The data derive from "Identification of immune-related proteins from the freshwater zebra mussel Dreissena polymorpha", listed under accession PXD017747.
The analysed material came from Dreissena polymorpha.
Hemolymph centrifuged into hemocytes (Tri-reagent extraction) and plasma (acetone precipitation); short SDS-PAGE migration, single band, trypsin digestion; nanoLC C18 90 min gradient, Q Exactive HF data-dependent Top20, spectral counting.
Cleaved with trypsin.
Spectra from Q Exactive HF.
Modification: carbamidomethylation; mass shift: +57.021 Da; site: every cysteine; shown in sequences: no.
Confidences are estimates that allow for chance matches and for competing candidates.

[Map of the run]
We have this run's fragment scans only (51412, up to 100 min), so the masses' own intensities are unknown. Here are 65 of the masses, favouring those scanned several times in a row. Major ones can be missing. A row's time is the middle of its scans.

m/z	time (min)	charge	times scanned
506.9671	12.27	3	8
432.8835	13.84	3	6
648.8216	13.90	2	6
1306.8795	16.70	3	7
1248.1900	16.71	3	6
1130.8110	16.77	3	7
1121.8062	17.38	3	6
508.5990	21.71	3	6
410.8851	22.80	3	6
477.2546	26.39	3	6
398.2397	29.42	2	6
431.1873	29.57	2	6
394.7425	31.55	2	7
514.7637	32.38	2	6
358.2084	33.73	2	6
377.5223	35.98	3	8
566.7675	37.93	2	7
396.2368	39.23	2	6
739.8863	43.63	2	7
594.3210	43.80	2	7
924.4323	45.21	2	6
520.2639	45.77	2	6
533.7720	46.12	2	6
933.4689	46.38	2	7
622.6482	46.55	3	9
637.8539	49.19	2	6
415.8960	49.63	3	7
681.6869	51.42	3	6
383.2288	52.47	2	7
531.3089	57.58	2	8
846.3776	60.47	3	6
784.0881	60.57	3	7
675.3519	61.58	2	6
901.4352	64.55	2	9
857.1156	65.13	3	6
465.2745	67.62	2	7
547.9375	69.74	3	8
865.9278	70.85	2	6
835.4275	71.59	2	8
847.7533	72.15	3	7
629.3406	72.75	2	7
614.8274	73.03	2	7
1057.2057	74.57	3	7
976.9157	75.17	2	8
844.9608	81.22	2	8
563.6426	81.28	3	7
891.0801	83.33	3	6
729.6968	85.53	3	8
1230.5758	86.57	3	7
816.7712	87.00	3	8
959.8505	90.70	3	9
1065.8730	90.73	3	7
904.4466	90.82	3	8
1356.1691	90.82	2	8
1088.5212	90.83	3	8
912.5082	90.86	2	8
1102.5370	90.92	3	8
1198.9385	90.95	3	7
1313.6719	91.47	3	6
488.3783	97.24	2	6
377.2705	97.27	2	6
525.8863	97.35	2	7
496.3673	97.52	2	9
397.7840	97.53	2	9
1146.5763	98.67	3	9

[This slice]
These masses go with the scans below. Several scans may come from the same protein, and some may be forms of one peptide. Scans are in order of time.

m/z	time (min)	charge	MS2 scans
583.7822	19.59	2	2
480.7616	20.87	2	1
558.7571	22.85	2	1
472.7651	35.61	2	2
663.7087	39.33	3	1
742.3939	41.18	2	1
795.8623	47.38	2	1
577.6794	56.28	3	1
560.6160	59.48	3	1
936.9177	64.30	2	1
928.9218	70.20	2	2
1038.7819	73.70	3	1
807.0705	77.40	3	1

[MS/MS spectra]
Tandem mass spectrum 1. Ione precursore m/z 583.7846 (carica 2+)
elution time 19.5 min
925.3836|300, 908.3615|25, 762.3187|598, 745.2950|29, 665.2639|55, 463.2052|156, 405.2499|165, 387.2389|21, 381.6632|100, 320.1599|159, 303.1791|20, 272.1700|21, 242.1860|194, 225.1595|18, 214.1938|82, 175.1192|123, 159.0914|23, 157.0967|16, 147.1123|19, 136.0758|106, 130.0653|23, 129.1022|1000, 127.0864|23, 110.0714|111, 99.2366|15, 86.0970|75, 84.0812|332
Ion assignments:
175.1192	y1
303.1791	y2
463.2052	y3
665.2639	y5
762.3187	y6
381.6632	y6++
925.3836	y7
242.1860	b2
405.2499	b3
745.2950	y6-NH3
908.3615	y7-NH3
225.1595	b2-NH3
387.2389	b3-H2O
214.1938	a2
84.0812	immonium K-NH3
86.0970	immonium L/I
136.0758	immonium Y
Proposed peptide: LKYPSDCQR (prob. 99%)
From: Uncharacterized protein (DPMN_037781, A0A9D4ME16)

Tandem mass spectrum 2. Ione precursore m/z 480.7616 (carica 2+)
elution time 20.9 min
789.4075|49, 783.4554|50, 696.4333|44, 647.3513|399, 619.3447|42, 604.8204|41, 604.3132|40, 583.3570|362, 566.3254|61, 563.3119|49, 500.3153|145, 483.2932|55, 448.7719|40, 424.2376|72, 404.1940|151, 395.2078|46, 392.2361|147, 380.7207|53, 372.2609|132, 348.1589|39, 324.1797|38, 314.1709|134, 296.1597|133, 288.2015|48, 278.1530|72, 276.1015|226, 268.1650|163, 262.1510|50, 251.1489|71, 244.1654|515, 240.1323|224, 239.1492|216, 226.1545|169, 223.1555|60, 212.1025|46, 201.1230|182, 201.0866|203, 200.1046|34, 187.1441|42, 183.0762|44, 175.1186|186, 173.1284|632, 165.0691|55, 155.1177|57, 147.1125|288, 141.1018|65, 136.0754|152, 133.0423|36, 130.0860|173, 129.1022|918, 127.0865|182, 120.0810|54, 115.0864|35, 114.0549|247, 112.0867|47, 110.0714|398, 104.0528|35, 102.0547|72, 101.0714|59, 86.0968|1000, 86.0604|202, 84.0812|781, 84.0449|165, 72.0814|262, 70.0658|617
Ion assignments:
147.1125	y1
244.1654	y2
372.2609	y3
500.3153	y4
647.3513	y5
324.1797	y5++
380.7207	y6++
424.2376	y7++
114.0549	b1
201.0866	b2
314.1709	b3
129.1022	y1-H2O
130.0860	y1-NH3
226.1545	y2-H2O
483.2932	y4-NH3
583.3570	y5-CH4SO
392.2361	y7-CH4SO++
183.0762	b2-H2O
296.1597	b3-H2O
86.0604	a1
348.1589	internal-SLM[+15.9949]
404.1940	internal-M[+15.9949]QK
70.0658	immonium P
84.0449	immonium Q-NH3
84.0812	immonium K-NH3
86.0968	immonium L/I
101.0714	immonium Q
104.0528	immonium M
Proposed peptide: [+42.0106]-ASLM[+15.9949]QKPK (prob. 99%)
From: Small nuclear ribonucleoprotein Sm D2 (DPMN_094734, A0A9D4L5L1)

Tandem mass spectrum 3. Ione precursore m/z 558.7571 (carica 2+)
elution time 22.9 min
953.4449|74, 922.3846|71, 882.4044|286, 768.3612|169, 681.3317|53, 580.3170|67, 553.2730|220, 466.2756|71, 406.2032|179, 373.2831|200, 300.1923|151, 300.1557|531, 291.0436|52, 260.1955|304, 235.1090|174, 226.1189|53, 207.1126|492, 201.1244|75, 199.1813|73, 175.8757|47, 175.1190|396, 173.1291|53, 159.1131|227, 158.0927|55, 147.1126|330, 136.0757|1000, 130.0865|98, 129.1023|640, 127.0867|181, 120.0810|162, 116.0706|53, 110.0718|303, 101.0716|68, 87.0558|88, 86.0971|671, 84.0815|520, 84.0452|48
Ion assignments:
175.1190	y1
406.2032	y4
553.2730	y5
681.3317	y6
768.3612	y7
882.4044	y8
953.4449	y9
235.1090	b2
158.0927	y1-NH3
207.1126	a2
84.0452	immonium Q-NH3
87.0558	immonium N
101.0716	immonium Q
120.0810	immonium F
136.0757	immonium Y
Proposed peptide: YANSQFSSGR (prob. 99%)
From: Pyruvate dehydrogenase phosphatase regulatory subunit, mitochondrial (DPMN_179760, A0A9D4EHQ1)

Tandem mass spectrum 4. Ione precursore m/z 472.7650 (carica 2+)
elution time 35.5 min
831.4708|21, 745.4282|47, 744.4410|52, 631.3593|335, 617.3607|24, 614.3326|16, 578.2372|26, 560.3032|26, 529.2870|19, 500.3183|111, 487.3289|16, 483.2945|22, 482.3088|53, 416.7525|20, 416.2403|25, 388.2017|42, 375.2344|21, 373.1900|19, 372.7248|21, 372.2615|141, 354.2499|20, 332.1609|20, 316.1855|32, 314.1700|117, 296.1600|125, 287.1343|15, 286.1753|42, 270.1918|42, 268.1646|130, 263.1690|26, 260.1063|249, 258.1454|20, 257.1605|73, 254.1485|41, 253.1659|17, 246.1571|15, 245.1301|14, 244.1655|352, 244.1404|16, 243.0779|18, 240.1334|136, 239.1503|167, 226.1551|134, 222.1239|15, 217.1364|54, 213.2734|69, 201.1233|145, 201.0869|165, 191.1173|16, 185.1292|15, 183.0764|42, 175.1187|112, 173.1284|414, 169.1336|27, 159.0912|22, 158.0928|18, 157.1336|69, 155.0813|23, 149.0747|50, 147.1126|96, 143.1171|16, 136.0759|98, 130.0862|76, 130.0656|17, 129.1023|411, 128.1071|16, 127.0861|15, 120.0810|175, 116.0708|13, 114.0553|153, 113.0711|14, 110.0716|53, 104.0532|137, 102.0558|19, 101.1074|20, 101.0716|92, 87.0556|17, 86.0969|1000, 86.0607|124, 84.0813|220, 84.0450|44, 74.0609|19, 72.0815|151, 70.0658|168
Relative to scan 2, the neutral mass is about 15.99 Da lighter. The peaks in common include that scan's b1, b2, b3, y1, y2, y3 and y4. Moved by the same mass, divided by the ion's charge: that scan's y5 to 631.3593, y5++ to 316.1855, y6++ to 372.7248, y7++ to 416.2403.
Ion assignments:
147.1126	y1
244.1655	y2
372.2615	y3
500.3183	y4
631.3593	y5
316.1855	y5++
744.4410	y6
372.7248	y6++
831.4708	y7
416.2403	y7++
114.0553	b1
201.0869	b2
314.1700	b3
129.1023	y1-H2O
130.0862	y1-NH3
226.1551	y2-H2O
354.2499	y3-H2O
482.3088	y4-H2O
483.2945	y4-NH3
614.3326	y5-NH3
183.0764	b2-H2O
296.1600	b3-H2O
86.0607	a1
286.1753	a3
173.1284	internal-SL-CO
201.1233	internal-SL
217.1364	internal-LM-CO
245.1301	internal-LM
257.1605	internal-QK
260.1063	internal-MQ
332.1609	internal-SLM
373.1900	internal-LMQ
388.2017	internal-MQK
70.0658	immonium P
84.0450	immonium Q-NH3
84.0813	immonium K-NH3
86.0969	immonium L/I
101.0716	immonium Q
101.1074	immonium K
104.0532	immonium M
Proposed peptide: [+42.0106]-ASLMQKPK (prob. 99%)
From: Small nuclear ribonucleoprotein Sm D2 (DPMN_094734, A0A9D4L5L1)

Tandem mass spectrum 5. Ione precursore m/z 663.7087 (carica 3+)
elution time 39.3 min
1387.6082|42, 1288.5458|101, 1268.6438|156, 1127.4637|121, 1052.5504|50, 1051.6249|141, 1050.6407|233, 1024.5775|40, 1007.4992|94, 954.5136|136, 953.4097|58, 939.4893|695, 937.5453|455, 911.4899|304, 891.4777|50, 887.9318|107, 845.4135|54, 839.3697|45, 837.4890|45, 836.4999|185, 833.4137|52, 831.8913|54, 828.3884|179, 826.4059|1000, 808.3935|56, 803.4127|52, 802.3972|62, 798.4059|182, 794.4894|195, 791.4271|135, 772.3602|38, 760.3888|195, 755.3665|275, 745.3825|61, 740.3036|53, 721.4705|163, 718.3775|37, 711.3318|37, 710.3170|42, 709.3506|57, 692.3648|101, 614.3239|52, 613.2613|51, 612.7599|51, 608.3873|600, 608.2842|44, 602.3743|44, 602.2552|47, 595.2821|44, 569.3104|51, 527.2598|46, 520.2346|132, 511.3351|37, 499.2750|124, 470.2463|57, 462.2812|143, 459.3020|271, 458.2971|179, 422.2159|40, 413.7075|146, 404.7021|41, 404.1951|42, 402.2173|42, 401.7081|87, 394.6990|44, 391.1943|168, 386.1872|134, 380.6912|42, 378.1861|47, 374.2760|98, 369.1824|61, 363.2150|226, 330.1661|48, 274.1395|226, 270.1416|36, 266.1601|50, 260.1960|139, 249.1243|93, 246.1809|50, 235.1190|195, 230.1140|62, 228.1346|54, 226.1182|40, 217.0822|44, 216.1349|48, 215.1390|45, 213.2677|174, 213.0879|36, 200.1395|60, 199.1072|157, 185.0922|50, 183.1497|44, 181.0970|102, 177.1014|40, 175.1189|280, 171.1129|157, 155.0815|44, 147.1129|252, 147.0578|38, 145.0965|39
Ion assignments:
147.1129	y1
246.1809	y2
374.2760	y3
511.3351	y4
608.3873	y5
721.4705	y6
836.4999	y7
937.5453	y8
1050.6407	y9
755.3665	b7
378.1861	b7++
826.4059	b8
413.7075	b8++
939.4893	b9
470.2463	b9++
1268.6438	b12
177.1014	b3-H2O++
226.1182	b4-NH3++
369.1824	b7-H2O++
808.3935	b8-H2O
404.7021	b8-H2O++
798.4059	a8
911.4899	a9
230.1140	internal-TGA
330.1661	internal-ITD
363.2150	internal-PHK
462.2812	internal-PHKV
Proposed peptide: VRDPETGAIITDIPHKVK (prob. 99%)
From: Uncharacterized protein (DPMN_037781, A0A9D4ME16)

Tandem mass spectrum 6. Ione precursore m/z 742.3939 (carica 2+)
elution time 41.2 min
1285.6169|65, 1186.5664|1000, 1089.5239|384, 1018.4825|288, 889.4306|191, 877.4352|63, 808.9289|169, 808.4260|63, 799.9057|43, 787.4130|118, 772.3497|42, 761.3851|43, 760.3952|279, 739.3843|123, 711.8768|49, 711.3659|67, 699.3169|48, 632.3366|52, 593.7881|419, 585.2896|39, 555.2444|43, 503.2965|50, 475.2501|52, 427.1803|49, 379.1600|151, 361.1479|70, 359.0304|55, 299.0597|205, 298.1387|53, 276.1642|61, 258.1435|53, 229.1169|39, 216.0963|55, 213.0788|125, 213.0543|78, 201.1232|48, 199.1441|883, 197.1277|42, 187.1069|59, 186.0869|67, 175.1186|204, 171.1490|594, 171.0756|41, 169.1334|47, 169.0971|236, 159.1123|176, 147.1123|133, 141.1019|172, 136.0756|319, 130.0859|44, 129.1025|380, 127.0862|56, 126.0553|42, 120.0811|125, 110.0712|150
Ion assignments:
175.1186	y1
276.1642	y2
503.2965	y4
632.3366	y5
760.3952	y6
889.4306	y7
1018.4825	y8
1089.5239	y9
1186.5664	y10
593.7881	y10++
1285.6169	y11
199.1441	b2
171.1490	a2
141.1019	internal-PA-CO
169.0971	internal-PA
169.1334	internal-VP-CO
197.1277	internal-VP
298.1387	internal-PAE
427.1803	internal-PAEE
555.2444	internal-PAEEQ
Proposed peptide: VVVPAEEQENITR (prob. 99%)
From: GA-binding protein alpha chain (DPMN_076562, A0A9D3YML2)

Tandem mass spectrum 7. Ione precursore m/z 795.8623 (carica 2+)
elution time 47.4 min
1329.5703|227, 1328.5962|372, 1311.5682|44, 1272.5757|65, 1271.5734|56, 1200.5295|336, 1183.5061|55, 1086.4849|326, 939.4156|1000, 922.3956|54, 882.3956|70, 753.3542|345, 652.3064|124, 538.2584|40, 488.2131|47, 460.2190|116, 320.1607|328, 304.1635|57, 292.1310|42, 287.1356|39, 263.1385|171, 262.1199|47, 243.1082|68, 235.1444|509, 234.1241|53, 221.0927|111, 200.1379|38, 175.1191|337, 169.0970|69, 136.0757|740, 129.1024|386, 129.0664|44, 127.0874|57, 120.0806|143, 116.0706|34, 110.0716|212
Ion assignments:
175.1191	y1
304.1635	y2
538.2584	y4
753.3542	y6
882.3956	y7
1086.4849	y9
1200.5295	y10
1271.5734	y11
1328.5962	y12
263.1385	b2
320.1607	b3
652.3064	b6
939.4156	b9
287.1356	y2-NH3
1183.5061	y10-NH3
1311.5682	y12-NH3
488.2131	b5-NH3
922.3956	b9-NH3
235.1444	a2
129.0664	internal-GA
221.0927	internal-YG
234.1241	internal-NF-CO
243.1082	internal-GAN
262.1199	internal-NF
292.1310	internal-YGA
120.0806	immonium F
136.0757	immonium Y
1272.5757	y11 13C
Proposed peptide: VYGANFGETNAYER (prob. 99%)
From: Pyruvate dehydrogenase phosphatase regulatory subunit, mitochondrial (DPMN_179760, A0A9D4EHQ1)

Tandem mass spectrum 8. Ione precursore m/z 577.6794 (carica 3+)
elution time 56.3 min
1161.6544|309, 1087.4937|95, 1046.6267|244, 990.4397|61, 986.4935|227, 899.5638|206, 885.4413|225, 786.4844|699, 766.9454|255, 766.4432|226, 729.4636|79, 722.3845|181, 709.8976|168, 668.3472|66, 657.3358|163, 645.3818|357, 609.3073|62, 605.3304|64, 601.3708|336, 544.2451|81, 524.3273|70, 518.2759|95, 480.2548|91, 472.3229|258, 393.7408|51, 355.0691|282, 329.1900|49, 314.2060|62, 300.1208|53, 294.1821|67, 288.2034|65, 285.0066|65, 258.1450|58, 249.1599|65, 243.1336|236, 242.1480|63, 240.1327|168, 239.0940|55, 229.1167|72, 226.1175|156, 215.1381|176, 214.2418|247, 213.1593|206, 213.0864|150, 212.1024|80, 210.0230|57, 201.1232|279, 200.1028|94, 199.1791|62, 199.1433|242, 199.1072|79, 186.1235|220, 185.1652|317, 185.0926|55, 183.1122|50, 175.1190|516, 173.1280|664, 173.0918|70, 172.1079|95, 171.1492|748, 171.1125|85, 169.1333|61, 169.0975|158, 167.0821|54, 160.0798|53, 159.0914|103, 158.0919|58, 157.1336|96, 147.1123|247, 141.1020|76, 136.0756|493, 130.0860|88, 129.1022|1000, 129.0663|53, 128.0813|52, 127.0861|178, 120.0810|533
Ion assignments:
175.1190	y1
288.2034	y2
472.3229	y4
601.3708	y5
729.4636	y6
786.4844	y7
393.7408	y7++
899.5638	y8
1046.6267	y9
1161.6544	y10
645.3818	y11++
709.8976	y12++
766.4432	y13++
199.1433	b2
158.0919	y1-NH3
171.1492	a2
120.0810	immonium F
766.9454	y13++ 13C
Proposed peptide: VVLEKDFIGKEALLR via the M+1 peak (prob. 99%)
From: Pyruvate dehydrogenase phosphatase regulatory subunit, mitochondrial (DPMN_179760, A0A9D4EHQ1)

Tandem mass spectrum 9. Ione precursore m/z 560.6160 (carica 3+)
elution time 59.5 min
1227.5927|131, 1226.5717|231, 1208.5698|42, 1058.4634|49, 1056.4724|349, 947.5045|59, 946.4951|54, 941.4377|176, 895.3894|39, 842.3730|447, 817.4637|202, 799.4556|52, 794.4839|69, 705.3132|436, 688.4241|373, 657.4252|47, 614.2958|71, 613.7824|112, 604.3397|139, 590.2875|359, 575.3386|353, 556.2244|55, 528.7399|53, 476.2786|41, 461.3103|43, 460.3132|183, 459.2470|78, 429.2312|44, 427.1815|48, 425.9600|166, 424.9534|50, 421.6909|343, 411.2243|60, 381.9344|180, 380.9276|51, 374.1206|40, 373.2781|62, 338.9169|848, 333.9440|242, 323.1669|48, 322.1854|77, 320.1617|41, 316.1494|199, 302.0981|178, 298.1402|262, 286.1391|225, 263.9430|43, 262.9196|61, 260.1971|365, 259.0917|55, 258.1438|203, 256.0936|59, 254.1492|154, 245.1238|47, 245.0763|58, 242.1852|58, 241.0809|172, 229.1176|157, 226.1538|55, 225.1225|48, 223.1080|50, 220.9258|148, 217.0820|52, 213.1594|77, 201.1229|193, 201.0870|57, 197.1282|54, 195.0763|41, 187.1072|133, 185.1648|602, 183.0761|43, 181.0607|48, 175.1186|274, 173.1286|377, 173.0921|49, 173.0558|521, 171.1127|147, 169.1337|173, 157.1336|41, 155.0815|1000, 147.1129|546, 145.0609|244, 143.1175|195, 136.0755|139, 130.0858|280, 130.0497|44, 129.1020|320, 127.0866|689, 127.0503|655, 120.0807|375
Ion assignments:
175.1186	y1
322.1854	y2
459.2470	y3
590.2875	y4
705.3132	y5
842.3730	y6
421.6909	y6++
941.4377	y7
1056.4724	y8
528.7399	y8++
1226.5717	y10
613.7824	y10++
155.0815	b2
254.1492	b3
1208.5698	y10-H2O
323.1669	b4-H2O
127.0866	a2
226.1538	a3
258.1438	internal-SIG
286.1391	internal-GID
120.0807	immonium F
Proposed peptide: GPVSIGIDVHDMHFR (prob. 99%)
From: Cathepsin L (DPMN_031293, A0A9D4RHW8)

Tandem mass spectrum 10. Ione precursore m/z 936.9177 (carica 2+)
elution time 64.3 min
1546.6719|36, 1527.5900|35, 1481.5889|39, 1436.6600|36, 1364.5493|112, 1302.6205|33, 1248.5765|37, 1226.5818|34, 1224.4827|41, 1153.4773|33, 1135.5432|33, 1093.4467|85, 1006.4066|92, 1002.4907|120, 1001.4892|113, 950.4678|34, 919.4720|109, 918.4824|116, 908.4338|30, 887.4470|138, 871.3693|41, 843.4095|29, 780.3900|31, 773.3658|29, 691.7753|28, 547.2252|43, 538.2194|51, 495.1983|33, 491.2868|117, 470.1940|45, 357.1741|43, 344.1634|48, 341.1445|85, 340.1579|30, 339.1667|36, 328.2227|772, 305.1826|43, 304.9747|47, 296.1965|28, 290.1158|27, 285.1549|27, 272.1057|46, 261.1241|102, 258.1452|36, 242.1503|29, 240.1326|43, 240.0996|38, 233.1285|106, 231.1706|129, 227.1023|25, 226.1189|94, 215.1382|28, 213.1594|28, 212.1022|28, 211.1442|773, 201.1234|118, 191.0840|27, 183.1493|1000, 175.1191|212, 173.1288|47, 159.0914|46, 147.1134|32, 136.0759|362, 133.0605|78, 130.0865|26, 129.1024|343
Ion assignments:
231.1706	y2
328.2227	y3
491.2868	y4
780.3900	y7
1006.4066	b9
1093.4467	b10
547.2252	b10++
1224.4827	b11
691.7753	b13++
213.1594	y2-H2O
226.1189	b2-NH3
340.1579	b3-H2O
341.1445	b3-NH3
871.3693	b8-CH4SO
495.1983	b9-NH3++
538.2194	b10-H2O++
1364.5493	b13-H2O
1527.5900	b14-H2O
240.1326	internal-VAS-H2O
258.1452	internal-VAS
272.1057	internal-ASM-H2O
290.1158	internal-ASM
136.0759	immonium Y
Proposed peptide: NKDNM[+15.9949]CGVASMASYPIV (prob. 45%); NKDNM[+15.9949]CGVASMASYPLV (prob. 45%)
I/L variants: identical fragment masses.
From: Cathepsin L (DPMN_031293, A0A9D4RHW8)

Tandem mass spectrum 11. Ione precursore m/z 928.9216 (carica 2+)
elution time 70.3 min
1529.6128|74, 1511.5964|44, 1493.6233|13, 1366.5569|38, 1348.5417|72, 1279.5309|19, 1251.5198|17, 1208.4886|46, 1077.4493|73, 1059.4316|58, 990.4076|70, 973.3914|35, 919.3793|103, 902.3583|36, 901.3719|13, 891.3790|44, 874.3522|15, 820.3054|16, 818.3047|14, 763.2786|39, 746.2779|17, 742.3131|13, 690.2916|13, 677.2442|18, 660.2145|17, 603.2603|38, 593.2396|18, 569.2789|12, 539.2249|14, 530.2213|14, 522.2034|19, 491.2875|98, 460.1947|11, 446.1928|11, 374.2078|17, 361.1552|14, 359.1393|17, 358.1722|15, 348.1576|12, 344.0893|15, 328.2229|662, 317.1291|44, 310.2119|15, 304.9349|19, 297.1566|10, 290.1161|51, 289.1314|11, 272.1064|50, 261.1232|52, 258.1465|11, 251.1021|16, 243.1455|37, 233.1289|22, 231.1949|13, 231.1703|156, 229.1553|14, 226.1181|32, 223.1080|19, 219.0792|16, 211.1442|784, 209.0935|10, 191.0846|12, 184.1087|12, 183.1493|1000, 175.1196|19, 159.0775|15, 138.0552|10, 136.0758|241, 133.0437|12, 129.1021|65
Ion assignments:
231.1703	y2
328.2229	y3
491.2875	y4
243.1455	b2
358.1722	b3
603.2603	b5
763.2786	b6
820.3054	b7
919.3793	b8
460.1947	b8++
990.4076	b9
1077.4493	b10
539.2249	b10++
1208.4886	b11
1279.5309	b12
1366.5569	b13
1529.6128	b14
310.2119	y3-H2O
226.1181	b2-NH3
901.3719	b8-H2O
902.3583	b8-NH3
973.3914	b9-NH3
1059.4316	b10-H2O
530.2213	b10-H2O++
1348.5417	b13-H2O
1511.5964	b14-H2O
891.3790	a8
159.0775	internal-AS
183.1493	internal-PI-CO
191.0846	internal-SM-CO
211.1442	internal-PI
219.0792	internal-SM
223.1080	internal-SY-CO
233.1289	internal-YP-CO
251.1021	internal-SY
258.1465	internal-VAS
261.1232	internal-YP
272.1064	internal-ASM-H2O
290.1161	internal-ASM
317.1291	internal-CGV
348.1576	internal-SYP
361.1552	internal-ASMA
374.2078	internal-YPI
133.0437	immonium C(cam)
136.0758	immonium Y
Proposed peptide: NKDNMCGVASMASYPIV (prob. 50%); NKDNMCGVASMASYPLV (prob. 50%)
I/L variants: identical fragment masses.
From: Cathepsin L (DPMN_031293, A0A9D4RHW8)

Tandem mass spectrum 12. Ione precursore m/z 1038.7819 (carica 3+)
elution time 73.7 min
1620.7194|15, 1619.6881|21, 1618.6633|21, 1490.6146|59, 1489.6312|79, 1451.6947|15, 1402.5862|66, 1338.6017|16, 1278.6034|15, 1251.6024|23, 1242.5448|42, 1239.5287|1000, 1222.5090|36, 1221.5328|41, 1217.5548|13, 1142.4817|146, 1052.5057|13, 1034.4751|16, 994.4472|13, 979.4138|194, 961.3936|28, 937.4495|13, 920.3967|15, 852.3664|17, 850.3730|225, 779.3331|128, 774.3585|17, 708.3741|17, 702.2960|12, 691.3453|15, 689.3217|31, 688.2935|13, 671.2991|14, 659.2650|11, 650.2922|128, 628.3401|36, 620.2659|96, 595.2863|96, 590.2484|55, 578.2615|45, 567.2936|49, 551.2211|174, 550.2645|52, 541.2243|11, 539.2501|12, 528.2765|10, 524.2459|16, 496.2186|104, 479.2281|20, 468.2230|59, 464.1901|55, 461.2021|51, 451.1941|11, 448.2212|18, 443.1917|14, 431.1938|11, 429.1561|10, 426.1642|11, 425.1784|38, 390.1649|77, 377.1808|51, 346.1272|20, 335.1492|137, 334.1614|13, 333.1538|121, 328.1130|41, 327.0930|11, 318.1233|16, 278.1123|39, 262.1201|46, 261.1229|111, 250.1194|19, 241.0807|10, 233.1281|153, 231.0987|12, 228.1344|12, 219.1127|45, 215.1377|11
Ion assignments:
335.1492	y2
464.1901	y3
551.2211	y4
650.2922	y5
779.3331	y6
390.1649	y6++
850.3730	y7
979.4138	y8
1142.4817	y9
1239.5287	y10
620.2659	y10++
1402.5862	y11
1489.6312	y12
1618.6633	y13
219.1127	b2
333.1538	b3
496.2186	b4
595.2863	b5
708.3741	b6
937.4495	b8
994.4472	b9
318.1233	y2-NH3
961.3936	y8-H2O
1221.5328	y10-H2O
1222.5090	y10-NH3
578.2615	b5-NH3
691.3453	b6-NH3
920.3967	b8-NH3
468.2230	a4
567.2936	a5
231.0987	internal-TE
233.1281	internal-YP-CO
250.1194	internal-NY-CO
261.1229	internal-YP
262.1201	internal-FN
278.1123	internal-NY
377.1808	internal-NYV
425.1784	internal-FNY
461.2021	internal-PYEA
524.2459	internal-FNYV
590.2484	internal-PYEAE
Proposed peptide: AFNYVIDNGGVDTEESYPYEAEVSECR via the M+1 peak (prob. 95%); AFNYVIDN[+0.9840]GGVDTEESYPYEAEVSECR (prob. 5%)
Either deamidation, or the instrument picked a heavier isotope.
From: Cathepsin L (DPMN_031293, A0A9D4RHW8)

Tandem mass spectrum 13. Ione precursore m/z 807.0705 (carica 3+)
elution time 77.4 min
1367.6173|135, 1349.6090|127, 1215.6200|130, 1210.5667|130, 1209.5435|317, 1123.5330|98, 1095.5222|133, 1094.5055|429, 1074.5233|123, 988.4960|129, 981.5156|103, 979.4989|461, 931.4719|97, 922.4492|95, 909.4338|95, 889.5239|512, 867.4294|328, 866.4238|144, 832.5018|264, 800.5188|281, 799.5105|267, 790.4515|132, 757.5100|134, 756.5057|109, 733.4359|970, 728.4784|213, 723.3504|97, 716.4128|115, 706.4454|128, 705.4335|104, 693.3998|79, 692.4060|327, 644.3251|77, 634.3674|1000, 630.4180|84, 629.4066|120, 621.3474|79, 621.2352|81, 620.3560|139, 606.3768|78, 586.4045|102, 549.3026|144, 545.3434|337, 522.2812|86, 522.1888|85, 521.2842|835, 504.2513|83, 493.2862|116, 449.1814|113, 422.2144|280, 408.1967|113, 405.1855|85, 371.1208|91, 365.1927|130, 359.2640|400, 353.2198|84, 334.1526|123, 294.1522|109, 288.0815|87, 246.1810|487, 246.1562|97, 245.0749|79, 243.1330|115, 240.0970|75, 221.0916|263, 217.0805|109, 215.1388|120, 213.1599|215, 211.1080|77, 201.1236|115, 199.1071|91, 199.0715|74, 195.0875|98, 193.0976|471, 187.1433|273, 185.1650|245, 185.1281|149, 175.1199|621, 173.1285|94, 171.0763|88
Ion assignments:
246.1810	y2
359.2640	y3
545.3434	y4
692.4060	y5
979.4989	y8
1094.5055	y9
1209.5435	y10
1367.6173	y12
365.1927	b3
422.2144	b4
521.2842	b5
634.3674	b6
733.4359	b7
832.5018	b8
889.5239	b9
1349.6090	y12-H2O
211.1080	b2-NH3
405.1855	b4-NH3
504.2513	b5-NH3
716.4128	b7-NH3
493.2862	a5
185.1650	internal-VL-CO
193.0976	internal-GY-CO
195.0875	internal-HG
199.0715	internal-TD-H2O
213.1599	internal-VL
217.0805	internal-TD
221.0916	internal-GY
288.0815	internal-DDG
334.1526	internal-FW
408.1967	internal-NHGV
449.1814	internal-DFW
Proposed peptide: LNHGVLVVGYGTDDGDDFWIVK (prob. 99%)
From: Cathepsin L (DPMN_031293, A0A9D4RHW8)

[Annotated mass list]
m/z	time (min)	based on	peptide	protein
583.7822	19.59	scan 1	LKYPSDCQR	Uncharacterized protein (A0A9D4ME16)
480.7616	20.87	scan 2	[+42.0106]-ASLM[+15.9949]QKPK	Small nuclear ribonucleoprotein Sm D2 (A0A9D4L5L1)
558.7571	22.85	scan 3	YANSQFSSGR	Pyruvate dehydrogenase phosphatase regulatory subunit, mitochondrial (A0A9D4EHQ1)
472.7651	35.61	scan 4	[+42.0106]-ASLMQKPK	Small nuclear ribonucleoprotein Sm D2 (A0A9D4L5L1)
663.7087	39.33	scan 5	VRDPETGAIITDIPHKVK	Uncharacterized protein (A0A9D4ME16)
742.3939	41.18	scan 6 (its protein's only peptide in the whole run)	VVVPAEEQENITR	GA-binding protein alpha chain (A0A9D3YML2) (rests on one peptide)
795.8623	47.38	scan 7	VYGANFGETNAYER	Pyruvate dehydrogenase phosphatase regulatory subunit, mitochondrial (A0A9D4EHQ1)
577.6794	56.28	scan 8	VVLEKDFIGKEALLR via the M+1 peak	Pyruvate dehydrogenase phosphatase regulatory subunit, mitochondrial (A0A9D4EHQ1)
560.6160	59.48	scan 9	GPVSIGIDVHDMHFR	Cathepsin L (A0A9D4RHW8)
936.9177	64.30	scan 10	NKDNM[+15.9949]CGVASMASYPIV (I or L uncertain)	Cathepsin L (A0A9D4RHW8)
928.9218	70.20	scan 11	NKDNMCGVASMASYPIV (I or L uncertain)	Cathepsin L (A0A9D4RHW8)
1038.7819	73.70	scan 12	AFNYVIDNGGVDTEESYPYEAEVSECR via the M+1 peak	Cathepsin L (A0A9D4RHW8)
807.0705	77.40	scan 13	LNHGVLVVGYGTDDGDDFWIVK	Cathepsin L (A0A9D4RHW8)

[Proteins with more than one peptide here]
- Scans 1 and 5: 2 peptides of Uncharacterized protein (DPMN_037781, A0A9D4ME16). These scans cover residues 50-58 and 81-98 of its 133 residues.
- Scans 3, 7 and 8: 3 peptides of Pyruvate dehydrogenase phosphatase regulatory subunit, mitochondrial (DPMN_179760, A0A9D4EHQ1). These scans cover residues 475-484, 497-510 and 776-790 of its 915 residues.
- Scans 9, 10, 11, 12 and 13: 4 peptides of Cathepsin L (DPMN_031293, A0A9D4RHW8). These scans cover residues 217-243, 275-289, 306-327 and 345-361 of its 361 residues.